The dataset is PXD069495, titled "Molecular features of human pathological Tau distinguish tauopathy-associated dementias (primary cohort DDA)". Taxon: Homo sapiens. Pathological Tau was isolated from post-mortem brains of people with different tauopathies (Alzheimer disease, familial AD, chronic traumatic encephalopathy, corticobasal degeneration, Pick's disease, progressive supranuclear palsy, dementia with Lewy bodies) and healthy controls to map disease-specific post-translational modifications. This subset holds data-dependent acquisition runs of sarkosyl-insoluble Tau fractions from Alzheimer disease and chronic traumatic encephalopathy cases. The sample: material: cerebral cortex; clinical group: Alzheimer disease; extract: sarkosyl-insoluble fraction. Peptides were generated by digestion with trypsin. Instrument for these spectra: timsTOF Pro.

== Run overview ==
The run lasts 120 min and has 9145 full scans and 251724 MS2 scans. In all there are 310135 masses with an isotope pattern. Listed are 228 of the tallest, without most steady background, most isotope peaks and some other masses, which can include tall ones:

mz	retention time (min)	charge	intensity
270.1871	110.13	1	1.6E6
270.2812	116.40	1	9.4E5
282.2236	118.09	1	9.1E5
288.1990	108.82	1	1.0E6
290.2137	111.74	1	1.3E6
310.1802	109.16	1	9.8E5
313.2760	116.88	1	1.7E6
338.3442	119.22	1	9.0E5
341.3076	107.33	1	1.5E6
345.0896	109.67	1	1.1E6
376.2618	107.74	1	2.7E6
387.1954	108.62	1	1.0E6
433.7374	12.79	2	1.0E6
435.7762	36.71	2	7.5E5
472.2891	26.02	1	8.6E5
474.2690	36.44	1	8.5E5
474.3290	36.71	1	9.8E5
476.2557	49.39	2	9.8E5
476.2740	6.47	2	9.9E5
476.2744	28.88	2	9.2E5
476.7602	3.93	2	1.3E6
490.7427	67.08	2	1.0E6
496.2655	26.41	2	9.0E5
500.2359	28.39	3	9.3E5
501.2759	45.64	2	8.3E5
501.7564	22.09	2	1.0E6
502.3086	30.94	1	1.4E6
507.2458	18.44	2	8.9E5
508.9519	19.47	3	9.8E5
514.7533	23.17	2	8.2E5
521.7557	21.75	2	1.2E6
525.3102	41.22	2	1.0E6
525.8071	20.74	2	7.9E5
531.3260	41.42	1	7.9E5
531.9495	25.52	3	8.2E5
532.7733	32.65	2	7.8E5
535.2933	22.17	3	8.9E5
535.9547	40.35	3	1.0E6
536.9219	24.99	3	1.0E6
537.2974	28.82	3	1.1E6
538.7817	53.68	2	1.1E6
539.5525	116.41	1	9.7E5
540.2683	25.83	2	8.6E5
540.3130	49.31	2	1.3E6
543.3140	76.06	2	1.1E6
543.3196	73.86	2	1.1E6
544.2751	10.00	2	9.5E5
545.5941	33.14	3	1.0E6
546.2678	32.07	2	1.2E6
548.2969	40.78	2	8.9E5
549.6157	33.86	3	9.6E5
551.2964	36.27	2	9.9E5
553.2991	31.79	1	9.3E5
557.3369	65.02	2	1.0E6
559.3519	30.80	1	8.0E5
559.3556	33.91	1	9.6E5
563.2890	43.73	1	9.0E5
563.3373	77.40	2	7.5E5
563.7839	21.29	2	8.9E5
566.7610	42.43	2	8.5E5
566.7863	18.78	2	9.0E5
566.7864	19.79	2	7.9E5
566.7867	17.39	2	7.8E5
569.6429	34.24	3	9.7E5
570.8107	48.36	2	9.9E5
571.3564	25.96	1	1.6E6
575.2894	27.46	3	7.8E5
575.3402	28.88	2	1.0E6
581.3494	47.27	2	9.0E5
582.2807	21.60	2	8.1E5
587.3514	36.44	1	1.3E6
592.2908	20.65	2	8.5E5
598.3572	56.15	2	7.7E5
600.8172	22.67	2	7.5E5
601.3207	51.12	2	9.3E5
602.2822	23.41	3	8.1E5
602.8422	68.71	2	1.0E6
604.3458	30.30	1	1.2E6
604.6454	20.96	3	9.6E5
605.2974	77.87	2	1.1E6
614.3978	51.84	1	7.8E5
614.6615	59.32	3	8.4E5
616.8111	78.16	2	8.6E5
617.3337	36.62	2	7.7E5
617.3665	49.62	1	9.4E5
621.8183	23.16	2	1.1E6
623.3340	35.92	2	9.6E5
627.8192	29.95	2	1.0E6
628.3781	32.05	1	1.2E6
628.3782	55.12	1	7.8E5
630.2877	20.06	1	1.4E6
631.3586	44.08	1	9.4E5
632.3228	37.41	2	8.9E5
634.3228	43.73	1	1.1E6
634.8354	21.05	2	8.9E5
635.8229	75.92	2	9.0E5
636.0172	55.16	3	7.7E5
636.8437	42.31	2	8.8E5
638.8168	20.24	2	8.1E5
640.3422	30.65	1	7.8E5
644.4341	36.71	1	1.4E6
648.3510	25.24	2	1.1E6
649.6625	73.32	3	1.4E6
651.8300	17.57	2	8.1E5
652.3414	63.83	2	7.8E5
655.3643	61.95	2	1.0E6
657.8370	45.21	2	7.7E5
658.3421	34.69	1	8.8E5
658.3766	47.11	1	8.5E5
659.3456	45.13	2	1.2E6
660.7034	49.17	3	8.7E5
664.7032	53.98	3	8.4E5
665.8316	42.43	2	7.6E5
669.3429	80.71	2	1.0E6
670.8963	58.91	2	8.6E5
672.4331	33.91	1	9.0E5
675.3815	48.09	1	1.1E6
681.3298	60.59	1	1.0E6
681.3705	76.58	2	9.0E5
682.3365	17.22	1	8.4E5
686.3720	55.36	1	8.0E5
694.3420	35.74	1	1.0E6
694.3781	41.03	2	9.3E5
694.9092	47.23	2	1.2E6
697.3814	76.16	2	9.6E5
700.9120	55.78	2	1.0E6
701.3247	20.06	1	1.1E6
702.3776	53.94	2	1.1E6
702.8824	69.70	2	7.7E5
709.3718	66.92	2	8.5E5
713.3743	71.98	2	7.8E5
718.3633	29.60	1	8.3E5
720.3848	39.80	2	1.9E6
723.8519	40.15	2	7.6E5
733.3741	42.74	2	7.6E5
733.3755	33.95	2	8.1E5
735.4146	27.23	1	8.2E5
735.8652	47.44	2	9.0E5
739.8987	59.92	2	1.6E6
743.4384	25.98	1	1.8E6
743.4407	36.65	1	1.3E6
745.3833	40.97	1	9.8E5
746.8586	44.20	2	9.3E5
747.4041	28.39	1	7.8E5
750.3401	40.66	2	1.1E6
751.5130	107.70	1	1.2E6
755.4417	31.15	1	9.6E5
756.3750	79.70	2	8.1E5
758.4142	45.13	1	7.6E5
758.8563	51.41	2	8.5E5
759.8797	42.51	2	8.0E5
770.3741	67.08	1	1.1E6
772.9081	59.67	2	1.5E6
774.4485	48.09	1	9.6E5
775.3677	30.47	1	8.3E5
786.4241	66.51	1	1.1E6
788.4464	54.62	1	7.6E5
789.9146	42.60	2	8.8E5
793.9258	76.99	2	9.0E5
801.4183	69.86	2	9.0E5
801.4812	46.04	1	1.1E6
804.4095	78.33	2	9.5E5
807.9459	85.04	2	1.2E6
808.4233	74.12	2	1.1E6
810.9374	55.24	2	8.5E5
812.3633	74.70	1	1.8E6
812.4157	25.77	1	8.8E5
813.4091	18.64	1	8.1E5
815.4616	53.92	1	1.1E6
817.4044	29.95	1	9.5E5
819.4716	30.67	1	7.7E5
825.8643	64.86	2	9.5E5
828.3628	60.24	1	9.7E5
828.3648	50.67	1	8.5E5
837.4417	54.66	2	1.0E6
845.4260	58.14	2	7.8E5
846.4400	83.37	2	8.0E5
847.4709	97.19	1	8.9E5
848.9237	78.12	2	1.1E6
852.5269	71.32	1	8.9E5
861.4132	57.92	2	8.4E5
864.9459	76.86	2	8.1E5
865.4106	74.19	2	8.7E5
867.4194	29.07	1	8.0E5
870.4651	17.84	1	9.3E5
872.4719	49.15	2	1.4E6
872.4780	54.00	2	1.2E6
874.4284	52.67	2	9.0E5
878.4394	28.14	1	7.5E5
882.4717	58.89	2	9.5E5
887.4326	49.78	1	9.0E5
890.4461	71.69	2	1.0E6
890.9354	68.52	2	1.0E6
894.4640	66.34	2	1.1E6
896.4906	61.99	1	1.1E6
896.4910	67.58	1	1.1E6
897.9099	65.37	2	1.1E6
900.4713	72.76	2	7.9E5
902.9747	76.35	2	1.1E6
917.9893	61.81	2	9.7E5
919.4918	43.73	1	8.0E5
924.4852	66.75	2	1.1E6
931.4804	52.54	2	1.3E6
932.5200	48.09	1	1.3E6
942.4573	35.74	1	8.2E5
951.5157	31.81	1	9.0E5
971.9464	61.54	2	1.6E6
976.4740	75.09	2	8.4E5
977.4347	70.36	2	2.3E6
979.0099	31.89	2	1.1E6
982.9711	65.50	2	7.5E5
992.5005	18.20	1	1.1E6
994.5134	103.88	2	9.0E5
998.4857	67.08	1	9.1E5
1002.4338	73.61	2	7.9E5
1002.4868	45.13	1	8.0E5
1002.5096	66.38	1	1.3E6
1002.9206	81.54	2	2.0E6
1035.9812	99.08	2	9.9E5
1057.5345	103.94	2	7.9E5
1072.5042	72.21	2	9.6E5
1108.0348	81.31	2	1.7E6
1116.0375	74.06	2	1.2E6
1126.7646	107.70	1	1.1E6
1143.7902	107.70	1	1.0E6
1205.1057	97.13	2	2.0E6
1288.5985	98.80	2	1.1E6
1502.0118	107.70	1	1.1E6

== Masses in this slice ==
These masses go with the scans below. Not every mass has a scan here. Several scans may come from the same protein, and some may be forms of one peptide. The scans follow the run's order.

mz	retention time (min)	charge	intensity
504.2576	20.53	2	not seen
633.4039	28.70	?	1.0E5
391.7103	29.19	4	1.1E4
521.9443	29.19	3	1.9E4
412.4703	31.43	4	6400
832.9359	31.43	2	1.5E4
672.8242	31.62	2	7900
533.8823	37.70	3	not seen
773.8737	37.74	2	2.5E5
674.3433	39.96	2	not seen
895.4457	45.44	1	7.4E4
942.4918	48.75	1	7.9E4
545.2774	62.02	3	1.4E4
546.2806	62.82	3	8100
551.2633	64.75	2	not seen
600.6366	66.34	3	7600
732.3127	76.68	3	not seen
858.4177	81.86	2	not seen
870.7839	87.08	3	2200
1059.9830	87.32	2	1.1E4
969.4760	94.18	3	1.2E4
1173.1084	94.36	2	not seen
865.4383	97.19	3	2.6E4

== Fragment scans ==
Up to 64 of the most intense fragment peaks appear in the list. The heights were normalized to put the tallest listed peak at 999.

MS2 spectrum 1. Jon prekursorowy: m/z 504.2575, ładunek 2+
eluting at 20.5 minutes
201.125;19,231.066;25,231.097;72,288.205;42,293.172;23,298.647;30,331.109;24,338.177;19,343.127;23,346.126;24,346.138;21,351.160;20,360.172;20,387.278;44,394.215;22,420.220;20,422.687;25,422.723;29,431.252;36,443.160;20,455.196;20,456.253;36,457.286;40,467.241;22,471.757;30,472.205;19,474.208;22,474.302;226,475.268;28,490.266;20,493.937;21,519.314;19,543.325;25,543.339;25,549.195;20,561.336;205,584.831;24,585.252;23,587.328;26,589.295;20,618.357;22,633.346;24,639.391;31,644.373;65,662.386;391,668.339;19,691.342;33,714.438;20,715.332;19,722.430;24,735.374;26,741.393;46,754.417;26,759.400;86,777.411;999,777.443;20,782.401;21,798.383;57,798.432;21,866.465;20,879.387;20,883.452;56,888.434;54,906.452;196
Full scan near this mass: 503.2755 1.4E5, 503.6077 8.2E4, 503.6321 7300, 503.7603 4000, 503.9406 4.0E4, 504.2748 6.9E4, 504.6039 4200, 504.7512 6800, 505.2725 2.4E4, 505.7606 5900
Proposed sequence: TEDTSSVLR [0.99]
Source protein: Propionyl-CoA carboxylase alpha chain, mitochondrial (PCCA, P05165)
Ion assignments: [(288.21, "y2 +LR"), (387.28, "y3 +V"), (474.30, "y4 +S"), (561.34, "y5 +S"), (662.39, "y6 +T"), (777.41, "y7 +D"), (906.45, "y8 +E"), (231.10, "b2 +TE"), (346.13, "b3 +D"), (543.33, "y5-H2O"), (644.37, "y6-H2O"), (759.40, "y7-H2O"), (888.43, "y8-H2O")]

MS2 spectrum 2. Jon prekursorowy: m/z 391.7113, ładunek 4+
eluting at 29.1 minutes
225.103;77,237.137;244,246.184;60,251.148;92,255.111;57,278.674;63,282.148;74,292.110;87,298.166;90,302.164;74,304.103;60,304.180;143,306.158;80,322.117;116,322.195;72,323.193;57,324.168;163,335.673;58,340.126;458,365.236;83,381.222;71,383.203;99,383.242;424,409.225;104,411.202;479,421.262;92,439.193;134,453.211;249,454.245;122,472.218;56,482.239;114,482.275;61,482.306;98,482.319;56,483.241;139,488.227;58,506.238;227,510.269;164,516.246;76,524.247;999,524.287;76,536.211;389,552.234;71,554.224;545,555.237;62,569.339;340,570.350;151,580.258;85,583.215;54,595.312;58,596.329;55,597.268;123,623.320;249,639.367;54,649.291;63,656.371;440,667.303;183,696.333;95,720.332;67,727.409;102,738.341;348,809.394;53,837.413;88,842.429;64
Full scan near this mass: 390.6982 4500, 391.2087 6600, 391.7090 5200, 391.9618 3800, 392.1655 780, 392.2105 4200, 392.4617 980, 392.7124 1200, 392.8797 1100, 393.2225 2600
Proposed sequence: VAIHSDVDASSVHVK [0.99]
Source protein: Propionyl-CoA carboxylase alpha chain, mitochondrial (PCCA, P05165)
Ion assignments: [(246.18, "y2 +VK"), (383.24, "y3 +H"), (482.31, "y4 +V"), (569.34, "y5 +S"), (656.37, "y6 +S"), (727.41, "y7 +A"), (842.43, "y8 +D"), (421.26, "b4"), (623.32, "b6 +SD"), (837.41, "b8 +VD")]

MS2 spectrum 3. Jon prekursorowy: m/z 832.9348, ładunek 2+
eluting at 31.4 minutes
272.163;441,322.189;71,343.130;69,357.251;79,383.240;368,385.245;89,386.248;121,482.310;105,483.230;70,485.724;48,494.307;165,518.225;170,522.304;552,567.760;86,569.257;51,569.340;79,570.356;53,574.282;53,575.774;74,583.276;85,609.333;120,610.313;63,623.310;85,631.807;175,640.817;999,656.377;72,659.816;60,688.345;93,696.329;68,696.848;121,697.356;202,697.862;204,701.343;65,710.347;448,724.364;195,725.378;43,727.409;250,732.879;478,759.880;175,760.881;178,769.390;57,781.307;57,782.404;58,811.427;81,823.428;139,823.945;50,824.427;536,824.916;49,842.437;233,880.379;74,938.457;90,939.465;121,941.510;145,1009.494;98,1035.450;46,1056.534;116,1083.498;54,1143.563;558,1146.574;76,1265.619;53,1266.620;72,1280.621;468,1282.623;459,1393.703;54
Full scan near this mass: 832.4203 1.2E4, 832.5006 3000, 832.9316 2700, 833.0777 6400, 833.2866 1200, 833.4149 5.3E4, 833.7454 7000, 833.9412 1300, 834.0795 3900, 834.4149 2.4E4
Relative to scan 2, the neutral mass is about 101.04 Da heavier. Recurring here: that scan's y3, y4, y5, y6, y7 and y8. Moved by the same mass: scan 2's b4 to 522.30 (b5 here), b6 to 724.36 (b7 here), b8 to 938.46 (b9 here).
Proposed sequence: TVAIHSDVDASSVHVK [0.99]
Source protein: Propionyl-CoA carboxylase alpha chain, mitochondrial (PCCA, P05165)
Ion assignments: [(383.24, "y3 +HVK"), (482.31, "y4 +V"), (569.34, "y5 +S"), (656.38, "y6 +S"), (727.41, "y7 +A"), (842.44, "y8 +D"), (941.51, "y9 +V"), (1056.53, "y10 +D"), (1143.56, "y11 +S"), (1280.62, "y12 +H"), (640.82, "y12++"), (1393.70, "y13 +I"), (697.36, "y13++"), (732.88, "y14++ +A"), (782.40, "y15++ +V"), (272.16, "b3 +TVA"), (385.25, "b4 +I"), (522.30, "b5 +H"), (609.33, "b6 +S"), (724.36, "b7 +D"), (823.43, "b8 +V"), (938.46, "b9 +D"), (1009.49, "b10 +A"), (1282.62, "b13 +SSV"), (710.35, "b14++ +H"), (759.88, "b15++ +V"), (631.81, "y12-H2O++"), (688.35, "y13-H2O++"), (583.28, "b12-H2O++"), (701.34, "b14-H2O++"), (357.25, "a4"), (494.31, "a5"), (824.43, "prec-NH3++"), (322.19, "int(AIH)"), (697.86, "y13++ 13C")]

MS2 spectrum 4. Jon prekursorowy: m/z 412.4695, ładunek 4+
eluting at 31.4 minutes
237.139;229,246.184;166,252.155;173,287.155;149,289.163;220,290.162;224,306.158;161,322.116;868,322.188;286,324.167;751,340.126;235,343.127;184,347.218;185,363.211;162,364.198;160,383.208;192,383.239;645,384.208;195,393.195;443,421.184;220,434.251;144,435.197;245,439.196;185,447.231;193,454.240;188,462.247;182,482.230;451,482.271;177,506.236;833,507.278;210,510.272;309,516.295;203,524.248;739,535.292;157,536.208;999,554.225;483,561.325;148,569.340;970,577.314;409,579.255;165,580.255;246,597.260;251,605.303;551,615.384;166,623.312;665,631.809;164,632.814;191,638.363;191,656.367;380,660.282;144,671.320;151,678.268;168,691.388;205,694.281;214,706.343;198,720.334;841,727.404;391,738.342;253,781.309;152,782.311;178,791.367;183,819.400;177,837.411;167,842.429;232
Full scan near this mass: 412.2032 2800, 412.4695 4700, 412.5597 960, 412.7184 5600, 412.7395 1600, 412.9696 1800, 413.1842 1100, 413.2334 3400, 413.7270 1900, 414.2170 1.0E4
Proposed sequence: TVAIHS(-h2o)DVDASSVHVK [0.30]; else TVAIHSD(-h2o)VDASSVHVK [0.25]; else TVAIHSDVD(-h2o)ASSVHVK [0.20]; else T(-h2o)VAIHSDVDASSVHVK [0.10]; else anything else [0.15]
Localization is not certain.
Source protein: Propionyl-CoA carboxylase alpha chain, mitochondrial (PCCA, P05165)
Ion assignments under the best match: [(246.18, "y2 +VK"), (383.24, "y3 +H"), (569.34, "y5 +SV"), (656.37, "y6 +S"), (727.40, "y7 +A"), (842.43, "y8 +D"), (631.81, "y12++"), (706.34, "b7"), (632.81, "b13++"), (638.36, "y6-H2O"), (462.25, "y9-H2O++"), (287.16, "b6-H2O++")]

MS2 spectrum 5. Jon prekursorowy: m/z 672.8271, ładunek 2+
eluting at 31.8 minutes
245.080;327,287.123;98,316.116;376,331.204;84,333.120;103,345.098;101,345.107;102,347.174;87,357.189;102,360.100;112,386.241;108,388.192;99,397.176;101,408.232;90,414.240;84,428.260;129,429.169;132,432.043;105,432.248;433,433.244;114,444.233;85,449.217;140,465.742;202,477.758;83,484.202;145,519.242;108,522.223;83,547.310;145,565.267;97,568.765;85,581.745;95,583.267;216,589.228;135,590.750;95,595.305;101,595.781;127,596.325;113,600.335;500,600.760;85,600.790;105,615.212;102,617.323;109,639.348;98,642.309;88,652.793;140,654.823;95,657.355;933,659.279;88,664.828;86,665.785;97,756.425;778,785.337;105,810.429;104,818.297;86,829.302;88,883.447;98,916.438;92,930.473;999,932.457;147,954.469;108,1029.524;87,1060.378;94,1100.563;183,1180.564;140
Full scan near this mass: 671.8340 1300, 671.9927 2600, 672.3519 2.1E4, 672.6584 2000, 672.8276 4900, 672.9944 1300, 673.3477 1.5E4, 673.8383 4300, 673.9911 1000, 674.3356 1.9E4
Proposed sequence: DEAVC(pam)VGPAPTSK [0.99]
Source protein: Propionyl-CoA carboxylase alpha chain, mitochondrial (PCCA, P05165)
Ion assignments: [(432.25, "y4"), (600.34, "y6 +PA"), (657.36, "y7 +G"), (756.43, "y8 +V"), (930.47, "y9 +C(pam)"), (465.74, "y9++"), (1029.52, "y10 +V"), (1100.56, "y11 +A"), (245.08, "b2 +DE"), (316.12, "b3 +A"), (589.23, "b5 +VC(pam)"), (414.24, "y4-H2O"), (639.35, "y7-H2O"), (397.18, "b4-H2O")]

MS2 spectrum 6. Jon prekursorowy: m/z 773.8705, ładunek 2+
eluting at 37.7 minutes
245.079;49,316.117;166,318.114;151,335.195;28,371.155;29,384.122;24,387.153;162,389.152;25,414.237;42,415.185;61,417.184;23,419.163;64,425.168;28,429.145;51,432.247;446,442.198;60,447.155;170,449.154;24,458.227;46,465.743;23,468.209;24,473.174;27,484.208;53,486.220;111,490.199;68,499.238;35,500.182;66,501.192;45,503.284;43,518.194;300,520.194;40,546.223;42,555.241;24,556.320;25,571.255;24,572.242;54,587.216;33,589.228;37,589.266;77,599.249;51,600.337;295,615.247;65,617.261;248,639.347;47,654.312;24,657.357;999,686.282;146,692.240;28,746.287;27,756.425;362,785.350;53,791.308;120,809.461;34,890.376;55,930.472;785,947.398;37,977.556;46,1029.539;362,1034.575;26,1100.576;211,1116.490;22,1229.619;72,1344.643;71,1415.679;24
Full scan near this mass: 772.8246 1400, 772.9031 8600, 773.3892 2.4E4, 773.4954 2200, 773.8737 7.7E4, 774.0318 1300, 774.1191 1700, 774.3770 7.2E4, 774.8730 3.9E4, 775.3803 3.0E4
Against scan 5, the neutral mass is about 202.09 Da heavier. The peaks in common include that scan's y4, y6, y7, y8, y9, y9++, y10 and y11. Moved by the same mass: scan 5's b2 to 447.16 (b4 here), b3 to 518.19 (b5 here), b5 to 791.31 (b7 here).
Proposed sequence: MADEAVC(pam)VGPAPTSK [0.99]
Source protein: Propionyl-CoA carboxylase alpha chain, mitochondrial (PCCA, P05165)
Ion assignments: [(335.20, "y3 +TSK"), (432.25, "y4 +P"), (503.28, "y5 +A"), (600.34, "y6 +P"), (657.36, "y7 +G"), (756.43, "y8 +V"), (930.47, "y9 +C(pam)"), (465.74, "y9++"), (1029.54, "y10 +V"), (1100.58, "y11 +A"), (1229.62, "y12 +E"), (1344.64, "y13 +D"), (1415.68, "y14 +A"), (318.11, "b3 +MAD"), (447.16, "b4 +E"), (518.19, "b5 +A"), (617.26, "b6 +V"), (791.31, "b7 +C(pam)"), (890.38, "b8 +V"), (947.40, "b9 +G"), (414.24, "y4-H2O"), (639.35, "y7-H2O"), (429.15, "b4-H2O"), (500.18, "b5-H2O"), (599.25, "b6-H2O"), (419.16, "a4"), (490.20, "a5"), (589.27, "a6"), (245.08, "int(DE)"), (316.12, "int(ADE)"), (387.15, "int(ADEA)"), (415.19, "int(DEAV)")]
Apparently also in the isolation window: GETGPAGPAGPVGPVGAR, charge 2, m/z 773.91; its peaks: y6 556.32, y9 809.46, y11 977.56, y12 1034.58

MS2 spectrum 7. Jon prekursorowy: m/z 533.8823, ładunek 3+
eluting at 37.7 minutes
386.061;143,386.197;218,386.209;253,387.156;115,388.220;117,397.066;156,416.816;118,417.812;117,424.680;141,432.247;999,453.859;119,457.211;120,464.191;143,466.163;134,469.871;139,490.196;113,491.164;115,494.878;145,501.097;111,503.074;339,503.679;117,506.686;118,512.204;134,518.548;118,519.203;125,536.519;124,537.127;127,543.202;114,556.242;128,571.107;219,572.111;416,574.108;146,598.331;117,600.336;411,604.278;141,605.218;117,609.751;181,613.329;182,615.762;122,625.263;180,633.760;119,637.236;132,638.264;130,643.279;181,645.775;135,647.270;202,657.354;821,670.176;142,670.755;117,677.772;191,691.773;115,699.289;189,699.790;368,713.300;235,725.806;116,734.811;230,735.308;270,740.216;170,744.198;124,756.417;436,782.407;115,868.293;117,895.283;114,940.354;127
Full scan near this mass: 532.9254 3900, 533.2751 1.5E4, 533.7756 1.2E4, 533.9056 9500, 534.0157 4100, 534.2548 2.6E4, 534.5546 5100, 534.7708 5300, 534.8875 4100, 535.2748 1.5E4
Against scan 6, this peptide measures about 52.90 Da heavier. Shared peaks include that scan's y4, y6, y7 and y8. Shifted by that mass: that scan's b5 to 571.11, b6 to 670.18.
Proposed sequence: MADEAVC(pam)VGPAPTSK with an iron(III) ion in place of three protons (+52.911 Da); the site is not settled [0.90]
Source protein: Propionyl-CoA carboxylase alpha chain, mitochondrial (PCCA, P05165)
Ion assignments: [(432.25, "y4"), (600.34, "y6 +PA"), (657.35, "y7 +G"), (756.42, "y8 +V"), (699.29, "y13++"), (734.81, "y14++ +A"), (571.11, "b5"), (670.18, "b6 +V"), (725.81, "y14-H2O++"), (735.31, "y14++ 13C")]

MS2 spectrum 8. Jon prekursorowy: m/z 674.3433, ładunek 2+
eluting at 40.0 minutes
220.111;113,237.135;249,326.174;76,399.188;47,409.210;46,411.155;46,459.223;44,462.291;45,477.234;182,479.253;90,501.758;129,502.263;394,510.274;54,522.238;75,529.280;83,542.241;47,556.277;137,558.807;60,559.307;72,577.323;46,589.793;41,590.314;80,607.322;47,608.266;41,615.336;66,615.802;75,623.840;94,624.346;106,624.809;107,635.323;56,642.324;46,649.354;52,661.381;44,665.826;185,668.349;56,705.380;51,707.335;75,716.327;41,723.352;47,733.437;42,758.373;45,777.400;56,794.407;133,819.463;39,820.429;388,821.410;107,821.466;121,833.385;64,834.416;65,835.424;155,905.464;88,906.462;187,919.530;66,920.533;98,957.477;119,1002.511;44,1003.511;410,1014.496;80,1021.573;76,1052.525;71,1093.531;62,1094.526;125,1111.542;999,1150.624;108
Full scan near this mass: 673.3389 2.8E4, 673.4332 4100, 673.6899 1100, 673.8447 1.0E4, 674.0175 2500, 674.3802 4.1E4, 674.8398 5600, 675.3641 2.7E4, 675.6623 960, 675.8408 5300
Proposed sequence: VHPGYGFLSENK [0.99]
Source protein: Propionyl-CoA carboxylase alpha chain, mitochondrial (PCCA, P05165)
Ion assignments: [(477.23, "y4"), (590.31, "y5 +L"), (794.41, "y7 +GF"), (957.48, "y8 +Y"), (1014.50, "y9 +G"), (1111.54, "y10 +P"), (556.28, "y10++"), (624.81, "y11++ +H"), (237.14, "b2 +VH"), (758.37, "b7"), (459.22, "y4-H2O"), (1093.53, "y10-H2O"), (1094.53, "y10-NH3"), (615.80, "y11-H2O++"), (665.83, "prec-NH3++"), (522.24, "int(PGYGF)"), (635.32, "int(PGYGFL)")]

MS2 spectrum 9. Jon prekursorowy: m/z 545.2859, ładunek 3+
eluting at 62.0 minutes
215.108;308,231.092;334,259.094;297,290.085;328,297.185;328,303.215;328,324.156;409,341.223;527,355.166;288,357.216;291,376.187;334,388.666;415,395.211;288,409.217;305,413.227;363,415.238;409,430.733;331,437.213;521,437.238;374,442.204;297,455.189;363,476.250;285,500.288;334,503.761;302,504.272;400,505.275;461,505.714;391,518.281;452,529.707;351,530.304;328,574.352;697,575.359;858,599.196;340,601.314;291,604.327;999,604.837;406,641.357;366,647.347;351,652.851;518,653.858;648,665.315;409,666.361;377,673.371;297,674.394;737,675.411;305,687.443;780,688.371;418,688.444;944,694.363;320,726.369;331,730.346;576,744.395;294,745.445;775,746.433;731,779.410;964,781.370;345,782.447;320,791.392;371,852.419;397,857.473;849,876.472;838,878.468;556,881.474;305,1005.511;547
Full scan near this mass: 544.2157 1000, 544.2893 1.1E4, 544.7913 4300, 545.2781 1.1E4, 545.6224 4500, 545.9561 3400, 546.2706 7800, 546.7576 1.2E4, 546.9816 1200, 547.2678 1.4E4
Proposed sequence: EEAPSIFLDAETRR [0.80]; else anything else [0.20]
Source protein: Propionyl-CoA carboxylase alpha chain, mitochondrial (PCCA, P05165), if the peptide is right
Ion assignments: [(430.73, "y7++"), (504.27, "y8++ +F"), (604.33, "y10++ +SI"), (652.85, "y11++ +P"), (688.37, "y12++ +A"), (259.09, "b2 +EE"), (730.35, "b13++"), (415.24, "y3-NH3")]

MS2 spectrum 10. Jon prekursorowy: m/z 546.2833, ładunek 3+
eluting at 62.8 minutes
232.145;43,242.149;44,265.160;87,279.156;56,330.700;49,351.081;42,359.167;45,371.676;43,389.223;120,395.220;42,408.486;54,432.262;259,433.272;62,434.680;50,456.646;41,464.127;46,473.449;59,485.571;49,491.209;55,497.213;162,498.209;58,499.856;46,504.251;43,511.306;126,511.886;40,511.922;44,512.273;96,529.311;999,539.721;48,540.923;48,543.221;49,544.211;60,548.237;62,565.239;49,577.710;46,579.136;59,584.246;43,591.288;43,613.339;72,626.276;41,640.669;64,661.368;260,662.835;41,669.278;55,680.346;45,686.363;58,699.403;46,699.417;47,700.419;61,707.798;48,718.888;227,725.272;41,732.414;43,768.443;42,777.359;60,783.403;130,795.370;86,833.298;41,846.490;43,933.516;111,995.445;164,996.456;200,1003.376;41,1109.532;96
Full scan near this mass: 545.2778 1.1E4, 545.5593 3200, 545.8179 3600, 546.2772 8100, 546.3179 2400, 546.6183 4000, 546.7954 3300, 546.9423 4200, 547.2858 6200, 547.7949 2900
Proposed sequence: AEDPYKSFGLPSIGR [0.99]
Source protein: Propionyl-CoA carboxylase alpha chain, mitochondrial (PCCA, P05165)
Ion assignments: [(232.15, "y2 +GR"), (432.26, "y4 +SI"), (529.31, "y5 +P"), (265.16, "y5++"), (699.42, "y7 +GL"), (846.49, "y8 +F"), (933.52, "y9 +S"), (661.37, "y12++ +PYK"), (718.89, "y13++ +D"), (783.40, "y14++ +E"), (995.45, "b9"), (511.31, "y5-H2O"), (389.22, "int(PYK)"), (680.35, "int(PYKSFG)"), (996.46, "b9 13C")]

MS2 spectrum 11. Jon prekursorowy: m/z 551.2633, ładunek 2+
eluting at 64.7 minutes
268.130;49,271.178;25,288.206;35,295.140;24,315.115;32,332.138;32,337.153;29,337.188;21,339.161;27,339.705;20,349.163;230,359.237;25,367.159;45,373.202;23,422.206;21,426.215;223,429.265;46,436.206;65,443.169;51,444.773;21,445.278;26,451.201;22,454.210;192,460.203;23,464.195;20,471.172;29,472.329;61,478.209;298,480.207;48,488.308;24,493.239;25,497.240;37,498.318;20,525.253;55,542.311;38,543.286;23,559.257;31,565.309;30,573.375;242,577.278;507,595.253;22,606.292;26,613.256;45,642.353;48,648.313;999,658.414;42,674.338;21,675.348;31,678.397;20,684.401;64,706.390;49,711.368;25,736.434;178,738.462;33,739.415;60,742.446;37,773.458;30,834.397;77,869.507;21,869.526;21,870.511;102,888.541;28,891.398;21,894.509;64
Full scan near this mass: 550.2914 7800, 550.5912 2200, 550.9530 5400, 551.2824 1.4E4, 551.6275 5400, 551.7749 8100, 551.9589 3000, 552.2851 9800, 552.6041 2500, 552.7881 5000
Proposed sequence: IN(-nh3)GWAVEC(pam)R [0.70]; else anything else [0.30]
Source protein: Propionyl-CoA carboxylase alpha chain, mitochondrial (PCCA, P05165), if the peptide is right
Ion assignments: [(349.16, "y2 +C(pam)R"), (478.21, "y3 +E"), (577.28, "y4 +V"), (648.31, "y5 +A"), (834.40, "y6 +W"), (268.13, "b3 +IN(-nh3)G"), (454.21, "b4 +W"), (525.25, "b5 +A"), (332.14, "y2-NH3"), (460.20, "y3-H2O"), (559.26, "y4-H2O"), (436.21, "b4-H2O"), (426.22, "a4")]

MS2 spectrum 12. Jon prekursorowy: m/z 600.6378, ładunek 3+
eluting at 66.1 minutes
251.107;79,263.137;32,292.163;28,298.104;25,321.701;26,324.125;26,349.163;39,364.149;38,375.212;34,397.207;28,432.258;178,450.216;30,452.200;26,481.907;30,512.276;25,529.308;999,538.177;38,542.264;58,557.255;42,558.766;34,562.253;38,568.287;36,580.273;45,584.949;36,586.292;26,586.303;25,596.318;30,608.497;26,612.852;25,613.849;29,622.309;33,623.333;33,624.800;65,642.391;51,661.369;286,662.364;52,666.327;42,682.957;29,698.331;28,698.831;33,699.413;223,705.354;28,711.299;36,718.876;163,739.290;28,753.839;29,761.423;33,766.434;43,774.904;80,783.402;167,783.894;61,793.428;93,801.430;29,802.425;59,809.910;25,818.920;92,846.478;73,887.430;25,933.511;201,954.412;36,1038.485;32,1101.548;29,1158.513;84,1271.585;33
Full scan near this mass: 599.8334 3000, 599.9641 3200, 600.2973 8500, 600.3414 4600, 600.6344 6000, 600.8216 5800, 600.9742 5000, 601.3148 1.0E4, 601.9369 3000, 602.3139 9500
Against scan 10, the neutral mass is about 163.06 Da heavier. Recurring here: scan 10's y4, y5, y7, y8, y9, y12++, y13++ and y14++. Moved by the same mass: scan 10's b9 to 1158.51 (b10 here).
Proposed sequence: YAEDPYKSFGLPSIGR [0.99]
Source protein: Propionyl-CoA carboxylase alpha chain, mitochondrial (PCCA, P05165)
Ion assignments: [(432.26, "y4"), (529.31, "y5 +P"), (642.39, "y6 +L"), (321.70, "y6++"), (699.41, "y7 +G"), (846.48, "y8 +F"), (933.51, "y9 +S"), (612.85, "y11++ +YK"), (661.37, "y12++ +P"), (718.88, "y13++ +D"), (783.40, "y14++ +E"), (818.92, "y15++ +A"), (364.15, "b3 +YAE"), (739.29, "b6 +DPY"), (954.41, "b8 +KS"), (1158.51, "b10 +FG"), (1271.59, "b11 +L"), (512.28, "y5-NH3"), (809.91, "y15-H2O++"), (711.30, "a6"), (292.16, "int(YK)")]

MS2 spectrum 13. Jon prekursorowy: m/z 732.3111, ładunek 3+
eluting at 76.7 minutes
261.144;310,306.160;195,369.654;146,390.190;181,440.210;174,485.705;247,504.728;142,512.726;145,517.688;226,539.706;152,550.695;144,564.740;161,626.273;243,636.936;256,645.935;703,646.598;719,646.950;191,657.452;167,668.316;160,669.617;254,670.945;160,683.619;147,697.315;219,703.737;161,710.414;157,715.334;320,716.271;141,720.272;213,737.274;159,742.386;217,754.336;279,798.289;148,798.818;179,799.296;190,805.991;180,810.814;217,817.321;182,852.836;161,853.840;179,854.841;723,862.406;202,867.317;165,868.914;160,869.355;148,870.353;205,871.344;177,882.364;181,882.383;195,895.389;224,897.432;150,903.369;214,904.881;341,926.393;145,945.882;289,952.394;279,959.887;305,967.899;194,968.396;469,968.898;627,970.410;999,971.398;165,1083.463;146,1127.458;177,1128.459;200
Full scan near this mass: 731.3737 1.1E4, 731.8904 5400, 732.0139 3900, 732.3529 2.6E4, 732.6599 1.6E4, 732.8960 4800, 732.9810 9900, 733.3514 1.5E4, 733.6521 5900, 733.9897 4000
Proposed sequence: SVHC(pam)QAGDTVGEGDLLVELE with an iron(III) ion in place of three protons (+52.911 Da); the site is not settled [0.40]; else anything else [0.60]
Source protein: Propionyl-CoA carboxylase alpha chain, mitochondrial (PCCA, P05165), if the peptide is right
Ion assignments: [(261.14, "y2 +LE"), (390.19, "y3 +E"), (626.27, "b5"), (697.32, "b6 +A"), (754.34, "b7 +G"), (869.36, "b8 +D"), (970.41, "b9 +T"), (485.71, "b9++"), (853.84, "b16++"), (903.37, "b17++ +V"), (967.90, "b18++ +E"), (306.16, "b3-H2O"), (952.39, "b9-H2O")]

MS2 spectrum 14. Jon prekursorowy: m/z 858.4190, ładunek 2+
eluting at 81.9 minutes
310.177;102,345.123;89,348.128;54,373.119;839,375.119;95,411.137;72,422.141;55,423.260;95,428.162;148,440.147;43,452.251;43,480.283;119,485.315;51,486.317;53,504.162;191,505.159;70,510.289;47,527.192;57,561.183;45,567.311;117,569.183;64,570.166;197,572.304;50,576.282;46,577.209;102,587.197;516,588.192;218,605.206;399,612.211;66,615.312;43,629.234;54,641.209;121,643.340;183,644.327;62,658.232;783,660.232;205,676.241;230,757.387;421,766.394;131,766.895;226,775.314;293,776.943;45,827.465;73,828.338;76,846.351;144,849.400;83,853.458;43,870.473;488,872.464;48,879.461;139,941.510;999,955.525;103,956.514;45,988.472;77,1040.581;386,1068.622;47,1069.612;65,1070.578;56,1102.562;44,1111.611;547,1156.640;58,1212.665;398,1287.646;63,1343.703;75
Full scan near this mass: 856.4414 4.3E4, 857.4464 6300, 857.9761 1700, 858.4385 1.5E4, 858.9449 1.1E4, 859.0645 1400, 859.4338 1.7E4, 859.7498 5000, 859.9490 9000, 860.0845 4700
Proposed sequence: EAGGNMSIQ(deam)FLGTVYK [0.60]; else EAGGN(deam)MSIQFLGTVYK [0.05]; else anything else [0.35]
Localization is not certain.
Source protein: Propionyl-CoA carboxylase alpha chain, mitochondrial (PCCA, P05165), if the peptide is right
Ion assignments under the best match: [(310.18, "y2 +YK"), (510.29, "y4 +TV"), (567.31, "y5 +G"), (827.47, "y7 +FL"), (956.51, "y8 +Q(deam)"), (1069.61, "y9 +I"), (1156.64, "y10 +S"), (1287.65, "y11 +M"), (644.33, "y11++"), (629.23, "b7-H2O"), (849.40, "prec-H2O++")]

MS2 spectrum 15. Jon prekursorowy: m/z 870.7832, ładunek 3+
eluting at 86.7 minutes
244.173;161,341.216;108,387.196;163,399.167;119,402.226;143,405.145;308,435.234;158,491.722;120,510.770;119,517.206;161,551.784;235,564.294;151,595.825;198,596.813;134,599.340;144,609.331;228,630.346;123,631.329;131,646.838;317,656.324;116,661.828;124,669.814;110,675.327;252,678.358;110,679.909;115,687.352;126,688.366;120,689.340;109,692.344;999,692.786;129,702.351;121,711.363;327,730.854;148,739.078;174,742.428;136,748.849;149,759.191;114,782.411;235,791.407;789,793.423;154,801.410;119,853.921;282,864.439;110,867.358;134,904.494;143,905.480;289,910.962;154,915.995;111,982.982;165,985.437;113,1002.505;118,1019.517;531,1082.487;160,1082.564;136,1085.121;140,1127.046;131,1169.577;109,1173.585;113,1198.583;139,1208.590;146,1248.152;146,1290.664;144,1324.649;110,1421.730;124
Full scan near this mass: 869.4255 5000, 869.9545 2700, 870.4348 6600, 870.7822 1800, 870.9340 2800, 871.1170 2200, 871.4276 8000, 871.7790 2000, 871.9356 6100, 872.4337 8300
Proposed sequence: LQVEHPVTEC(pam)ITGLDLVQEM(ox)IR [0.99]
Source protein: Propionyl-CoA carboxylase alpha chain, mitochondrial (PCCA, P05165)
Ion assignments: [(435.23, "y3 +M(ox)IR"), (692.34, "y5 +QE"), (791.41, "y6 +V"), (1019.52, "y8 +DL"), (1290.66, "y11 +TGL"), (1002.51, "y17++"), (341.22, "b3 +LQV"), (402.23, "b7++"), (904.49, "b8 +T"), (1421.73, "b12"), (711.36, "b12++"), (853.92, "b15++ +GLD"), (387.20, "y6-H2O++"), (1127.05, "y19-NH3++"), (687.35, "b6-NH3"), (702.35, "b12-H2O++"), (730.85, "b13-H2O++"), (405.15, "int(TEC(pam))")]

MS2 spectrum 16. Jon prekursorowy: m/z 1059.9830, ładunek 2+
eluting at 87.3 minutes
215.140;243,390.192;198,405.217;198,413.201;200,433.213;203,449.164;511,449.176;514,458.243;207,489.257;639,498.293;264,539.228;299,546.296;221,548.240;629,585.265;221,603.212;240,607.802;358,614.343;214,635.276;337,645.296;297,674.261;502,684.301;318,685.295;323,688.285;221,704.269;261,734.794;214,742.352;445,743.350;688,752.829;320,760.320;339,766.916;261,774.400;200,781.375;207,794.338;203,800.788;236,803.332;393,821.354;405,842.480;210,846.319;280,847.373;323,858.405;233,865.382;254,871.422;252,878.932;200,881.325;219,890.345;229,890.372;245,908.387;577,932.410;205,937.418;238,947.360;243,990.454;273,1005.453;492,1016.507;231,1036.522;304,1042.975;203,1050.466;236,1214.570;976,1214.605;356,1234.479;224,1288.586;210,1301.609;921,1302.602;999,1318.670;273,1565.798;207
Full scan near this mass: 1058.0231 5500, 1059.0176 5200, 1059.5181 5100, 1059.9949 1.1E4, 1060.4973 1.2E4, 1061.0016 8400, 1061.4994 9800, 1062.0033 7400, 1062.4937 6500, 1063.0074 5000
Proposed sequence: SVHC(triox)QAGDTVGEGDLLVELE [0.35]; else anything else [0.65]
Source protein: Propionyl-CoA carboxylase alpha chain, mitochondrial (PCCA, P05165), if the peptide is right
Ion assignments: [(390.19, "y3 +ELE"), (489.26, "y4 +V"), (1016.51, "y9"), (603.21, "b5"), (674.26, "b6 +A"), (846.32, "b8 +GD"), (947.36, "b9 +T"), (865.38, "b17++")]

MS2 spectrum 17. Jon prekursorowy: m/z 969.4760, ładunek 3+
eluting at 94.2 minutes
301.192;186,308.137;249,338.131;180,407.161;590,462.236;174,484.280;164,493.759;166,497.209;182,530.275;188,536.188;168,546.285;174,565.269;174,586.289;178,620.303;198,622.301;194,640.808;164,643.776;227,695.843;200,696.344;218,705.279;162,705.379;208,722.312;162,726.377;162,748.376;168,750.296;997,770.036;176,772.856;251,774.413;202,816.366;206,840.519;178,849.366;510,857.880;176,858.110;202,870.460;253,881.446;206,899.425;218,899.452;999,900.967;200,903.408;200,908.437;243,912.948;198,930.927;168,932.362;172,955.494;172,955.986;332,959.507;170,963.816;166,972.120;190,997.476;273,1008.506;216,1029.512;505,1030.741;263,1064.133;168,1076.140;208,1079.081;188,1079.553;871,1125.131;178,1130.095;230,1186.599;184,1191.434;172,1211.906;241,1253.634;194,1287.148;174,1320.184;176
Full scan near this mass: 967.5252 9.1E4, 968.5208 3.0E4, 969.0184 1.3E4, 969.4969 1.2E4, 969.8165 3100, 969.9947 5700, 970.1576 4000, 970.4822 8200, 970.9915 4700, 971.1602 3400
Proposed sequence: C(triox)LAAEDVVFIGPDTHAIQAMGDKIESK [0.35]; else anything else [0.65]
Source protein: Propionyl-CoA carboxylase alpha chain, mitochondrial (PCCA, P05165), if the peptide is right
Ion assignments: [(899.45, "y17++"), (955.99, "y18++ +I"), (1029.51, "y19++ +F"), (881.45, "y25+++"), (407.16, "b4"), (750.30, "b7 +EDV"), (849.37, "b8 +V")]

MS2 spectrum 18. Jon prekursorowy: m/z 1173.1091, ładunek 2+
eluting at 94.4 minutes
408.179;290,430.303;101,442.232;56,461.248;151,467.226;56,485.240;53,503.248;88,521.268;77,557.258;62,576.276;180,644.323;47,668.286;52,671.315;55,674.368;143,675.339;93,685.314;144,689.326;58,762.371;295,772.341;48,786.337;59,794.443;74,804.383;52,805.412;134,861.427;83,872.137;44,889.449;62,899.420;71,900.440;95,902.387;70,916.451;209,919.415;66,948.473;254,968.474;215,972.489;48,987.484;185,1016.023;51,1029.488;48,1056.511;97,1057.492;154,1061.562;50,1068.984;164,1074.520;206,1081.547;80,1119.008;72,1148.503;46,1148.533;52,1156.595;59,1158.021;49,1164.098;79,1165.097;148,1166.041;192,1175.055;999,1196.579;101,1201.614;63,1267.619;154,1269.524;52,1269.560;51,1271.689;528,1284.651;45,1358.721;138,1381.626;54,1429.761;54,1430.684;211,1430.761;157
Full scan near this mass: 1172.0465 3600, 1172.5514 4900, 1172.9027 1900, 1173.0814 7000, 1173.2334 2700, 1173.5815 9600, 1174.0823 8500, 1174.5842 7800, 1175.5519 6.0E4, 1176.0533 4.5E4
Proposed sequence: NVTSTWNLASPLLSVSVDGTQR [0.99]
Source protein: Propionyl-CoA carboxylase alpha chain, mitochondrial (PCCA, P05165)
Ion assignments: [(461.25, "y4"), (576.28, "y5 +D"), (675.34, "y6 +V"), (762.37, "y7 +S"), (861.43, "y8 +V"), (948.47, "y9 +S"), (1061.56, "y10 +L"), (1271.69, "y12 +PL"), (1358.72, "y13 +S"), (1429.76, "y14 +A"), (1016.02, "y19++"), (503.25, "b5"), (689.33, "b6 +W"), (916.45, "b8 +NL"), (987.48, "b9 +A"), (1074.52, "b10 +S"), (1284.65, "b12 +PL"), (485.24, "b5-H2O"), (671.32, "b6-H2O"), (786.34, "b7-NH3"), (899.42, "b8-NH3"), (1056.51, "b10-H2O"), (1057.49, "b10-NH3"), (1267.62, "b12-NH3"), (1164.10, "prec-H2O++")]

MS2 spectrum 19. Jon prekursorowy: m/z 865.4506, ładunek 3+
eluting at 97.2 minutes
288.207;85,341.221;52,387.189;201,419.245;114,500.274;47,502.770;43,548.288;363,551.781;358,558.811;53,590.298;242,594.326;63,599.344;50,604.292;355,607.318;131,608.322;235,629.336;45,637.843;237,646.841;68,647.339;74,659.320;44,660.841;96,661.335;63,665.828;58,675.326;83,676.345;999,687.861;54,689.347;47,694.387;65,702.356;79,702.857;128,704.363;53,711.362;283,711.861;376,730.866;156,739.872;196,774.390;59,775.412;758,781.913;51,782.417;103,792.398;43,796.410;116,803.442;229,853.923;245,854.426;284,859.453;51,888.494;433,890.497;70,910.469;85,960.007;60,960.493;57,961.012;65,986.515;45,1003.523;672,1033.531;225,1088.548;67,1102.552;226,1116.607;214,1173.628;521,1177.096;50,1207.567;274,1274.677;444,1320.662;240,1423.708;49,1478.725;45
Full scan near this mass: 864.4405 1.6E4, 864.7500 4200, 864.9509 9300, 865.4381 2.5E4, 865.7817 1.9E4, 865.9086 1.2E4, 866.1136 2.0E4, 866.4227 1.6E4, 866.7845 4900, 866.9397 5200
Compared with scan 15, this peptide measures about 16.00 Da lighter. Recurring here: scan 15's b3, b12++ and b15++. Shifted by that mass: that scan's y3 to 419.25, y5 to 676.35, y6 to 775.41, y8 to 1003.52, y11 to 1274.68.
Proposed sequence: LQVEHPVTEC(pam)ITGLDLVQEMIR [0.99]
Source protein: Propionyl-CoA carboxylase alpha chain, mitochondrial (PCCA, P05165)
Ion assignments: [(288.21, "y2 +IR"), (419.25, "y3 +M"), (548.29, "y4 +E"), (676.35, "y5 +Q"), (775.41, "y6 +V"), (888.49, "y7 +L"), (1003.52, "y8 +D"), (1116.61, "y9 +L"), (558.81, "y9++"), (1173.63, "y10 +G"), (1274.68, "y11 +T"), (637.84, "y11++"), (694.39, "y12++ +I"), (1177.10, "y20++"), (341.22, "b3 +LQV"), (607.32, "b5 +EH"), (704.36, "b6 +P"), (803.44, "b7 +V"), (1033.53, "b9 +TE"), (1207.57, "b10 +C(pam)"), (604.29, "b10++"), (1320.66, "b11 +I"), (660.84, "b11++"), (711.36, "b12++ +T"), (1478.73, "b13 +G"), (739.87, "b13++"), (796.41, "b14++ +L"), (853.92, "b15++ +D"), (910.47, "b16++ +L"), (960.01, "b17++ +V"), (1088.55, "b19++ +QE"), (659.32, "y5-NH3"), (629.34, "y11-NH3++"), (590.30, "b5-NH3"), (702.36, "b12-H2O++"), (702.86, "b12-NH3++"), (730.87, "b13-H2O++"), (859.45, "prec-H2O+++"), (387.19, "int(TGLD)"), (711.86, "b12++ 13C"), (854.43, "b15++ 13C")]

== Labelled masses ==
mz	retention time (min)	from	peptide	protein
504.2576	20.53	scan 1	TEDTSSVLR	PCCA
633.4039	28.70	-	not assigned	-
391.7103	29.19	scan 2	VAIHSDVDASSVHVK	PCCA
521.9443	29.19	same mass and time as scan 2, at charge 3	VAIHSDVDASSVHVK	PCCA
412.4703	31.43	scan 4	TVAIHS(-h2o)DVDASSVHVK (site uncertain)	PCCA
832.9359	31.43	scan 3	TVAIHSDVDASSVHVK	PCCA
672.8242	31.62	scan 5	DEAVC(pam)VGPAPTSK	PCCA
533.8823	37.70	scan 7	MADEAVC(pam)VGPAPTSK with an iron(III) ion in place of three protons (+52.911 Da); the site is not settled	PCCA
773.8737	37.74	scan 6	MADEAVC(pam)VGPAPTSK	PCCA
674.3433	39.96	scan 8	VHPGYGFLSENK	PCCA
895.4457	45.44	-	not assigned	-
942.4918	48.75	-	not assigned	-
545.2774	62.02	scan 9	EEAPSIFLDAETRR (uncertain)	PCCA, if the peptide is right
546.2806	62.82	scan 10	AEDPYKSFGLPSIGR	PCCA
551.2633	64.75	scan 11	IN(-nh3)GWAVEC(pam)R (uncertain)	PCCA, if the peptide is right
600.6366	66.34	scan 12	YAEDPYKSFGLPSIGR	PCCA
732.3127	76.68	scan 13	SVHC(pam)QAGDTVGEGDLLVELE with an iron(III) ion in place of three protons (+52.911 Da) (unlocalised) (only a guess)	PCCA, if the peptide is right
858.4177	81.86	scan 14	EAGGNMSIQ(deam)FLGTVYK (uncertain)	PCCA, if the peptide is right
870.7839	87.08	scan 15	LQVEHPVTEC(pam)ITGLDLVQEM(ox)IR	PCCA
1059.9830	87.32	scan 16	SVHC(triox)QAGDTVGEGDLLVELE (only a guess)	PCCA, if the peptide is right
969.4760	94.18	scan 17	C(triox)LAAEDVVFIGPDTHAIQAMGDKIESK (only a guess)	PCCA, if the peptide is right
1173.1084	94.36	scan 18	NVTSTWNLASPLLSVSVDGTQR	PCCA
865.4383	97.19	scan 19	LQVEHPVTEC(pam)ITGLDLVQEMIR	PCCA

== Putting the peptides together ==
- Scans 1, 2, 3, 4, 5, 6, 7, 8, 10, 12, 15, 18 and 19: 10 peptides of Propionyl-CoA carboxylase alpha chain, mitochondrial (PCCA, P05165). These scans cover residues 89-119, 139-150, 354-375, 401-416, 591-612 and 655-663 of its 728 residues. Scans 9, 11, 13, 14, 16 and 17 may belong here too.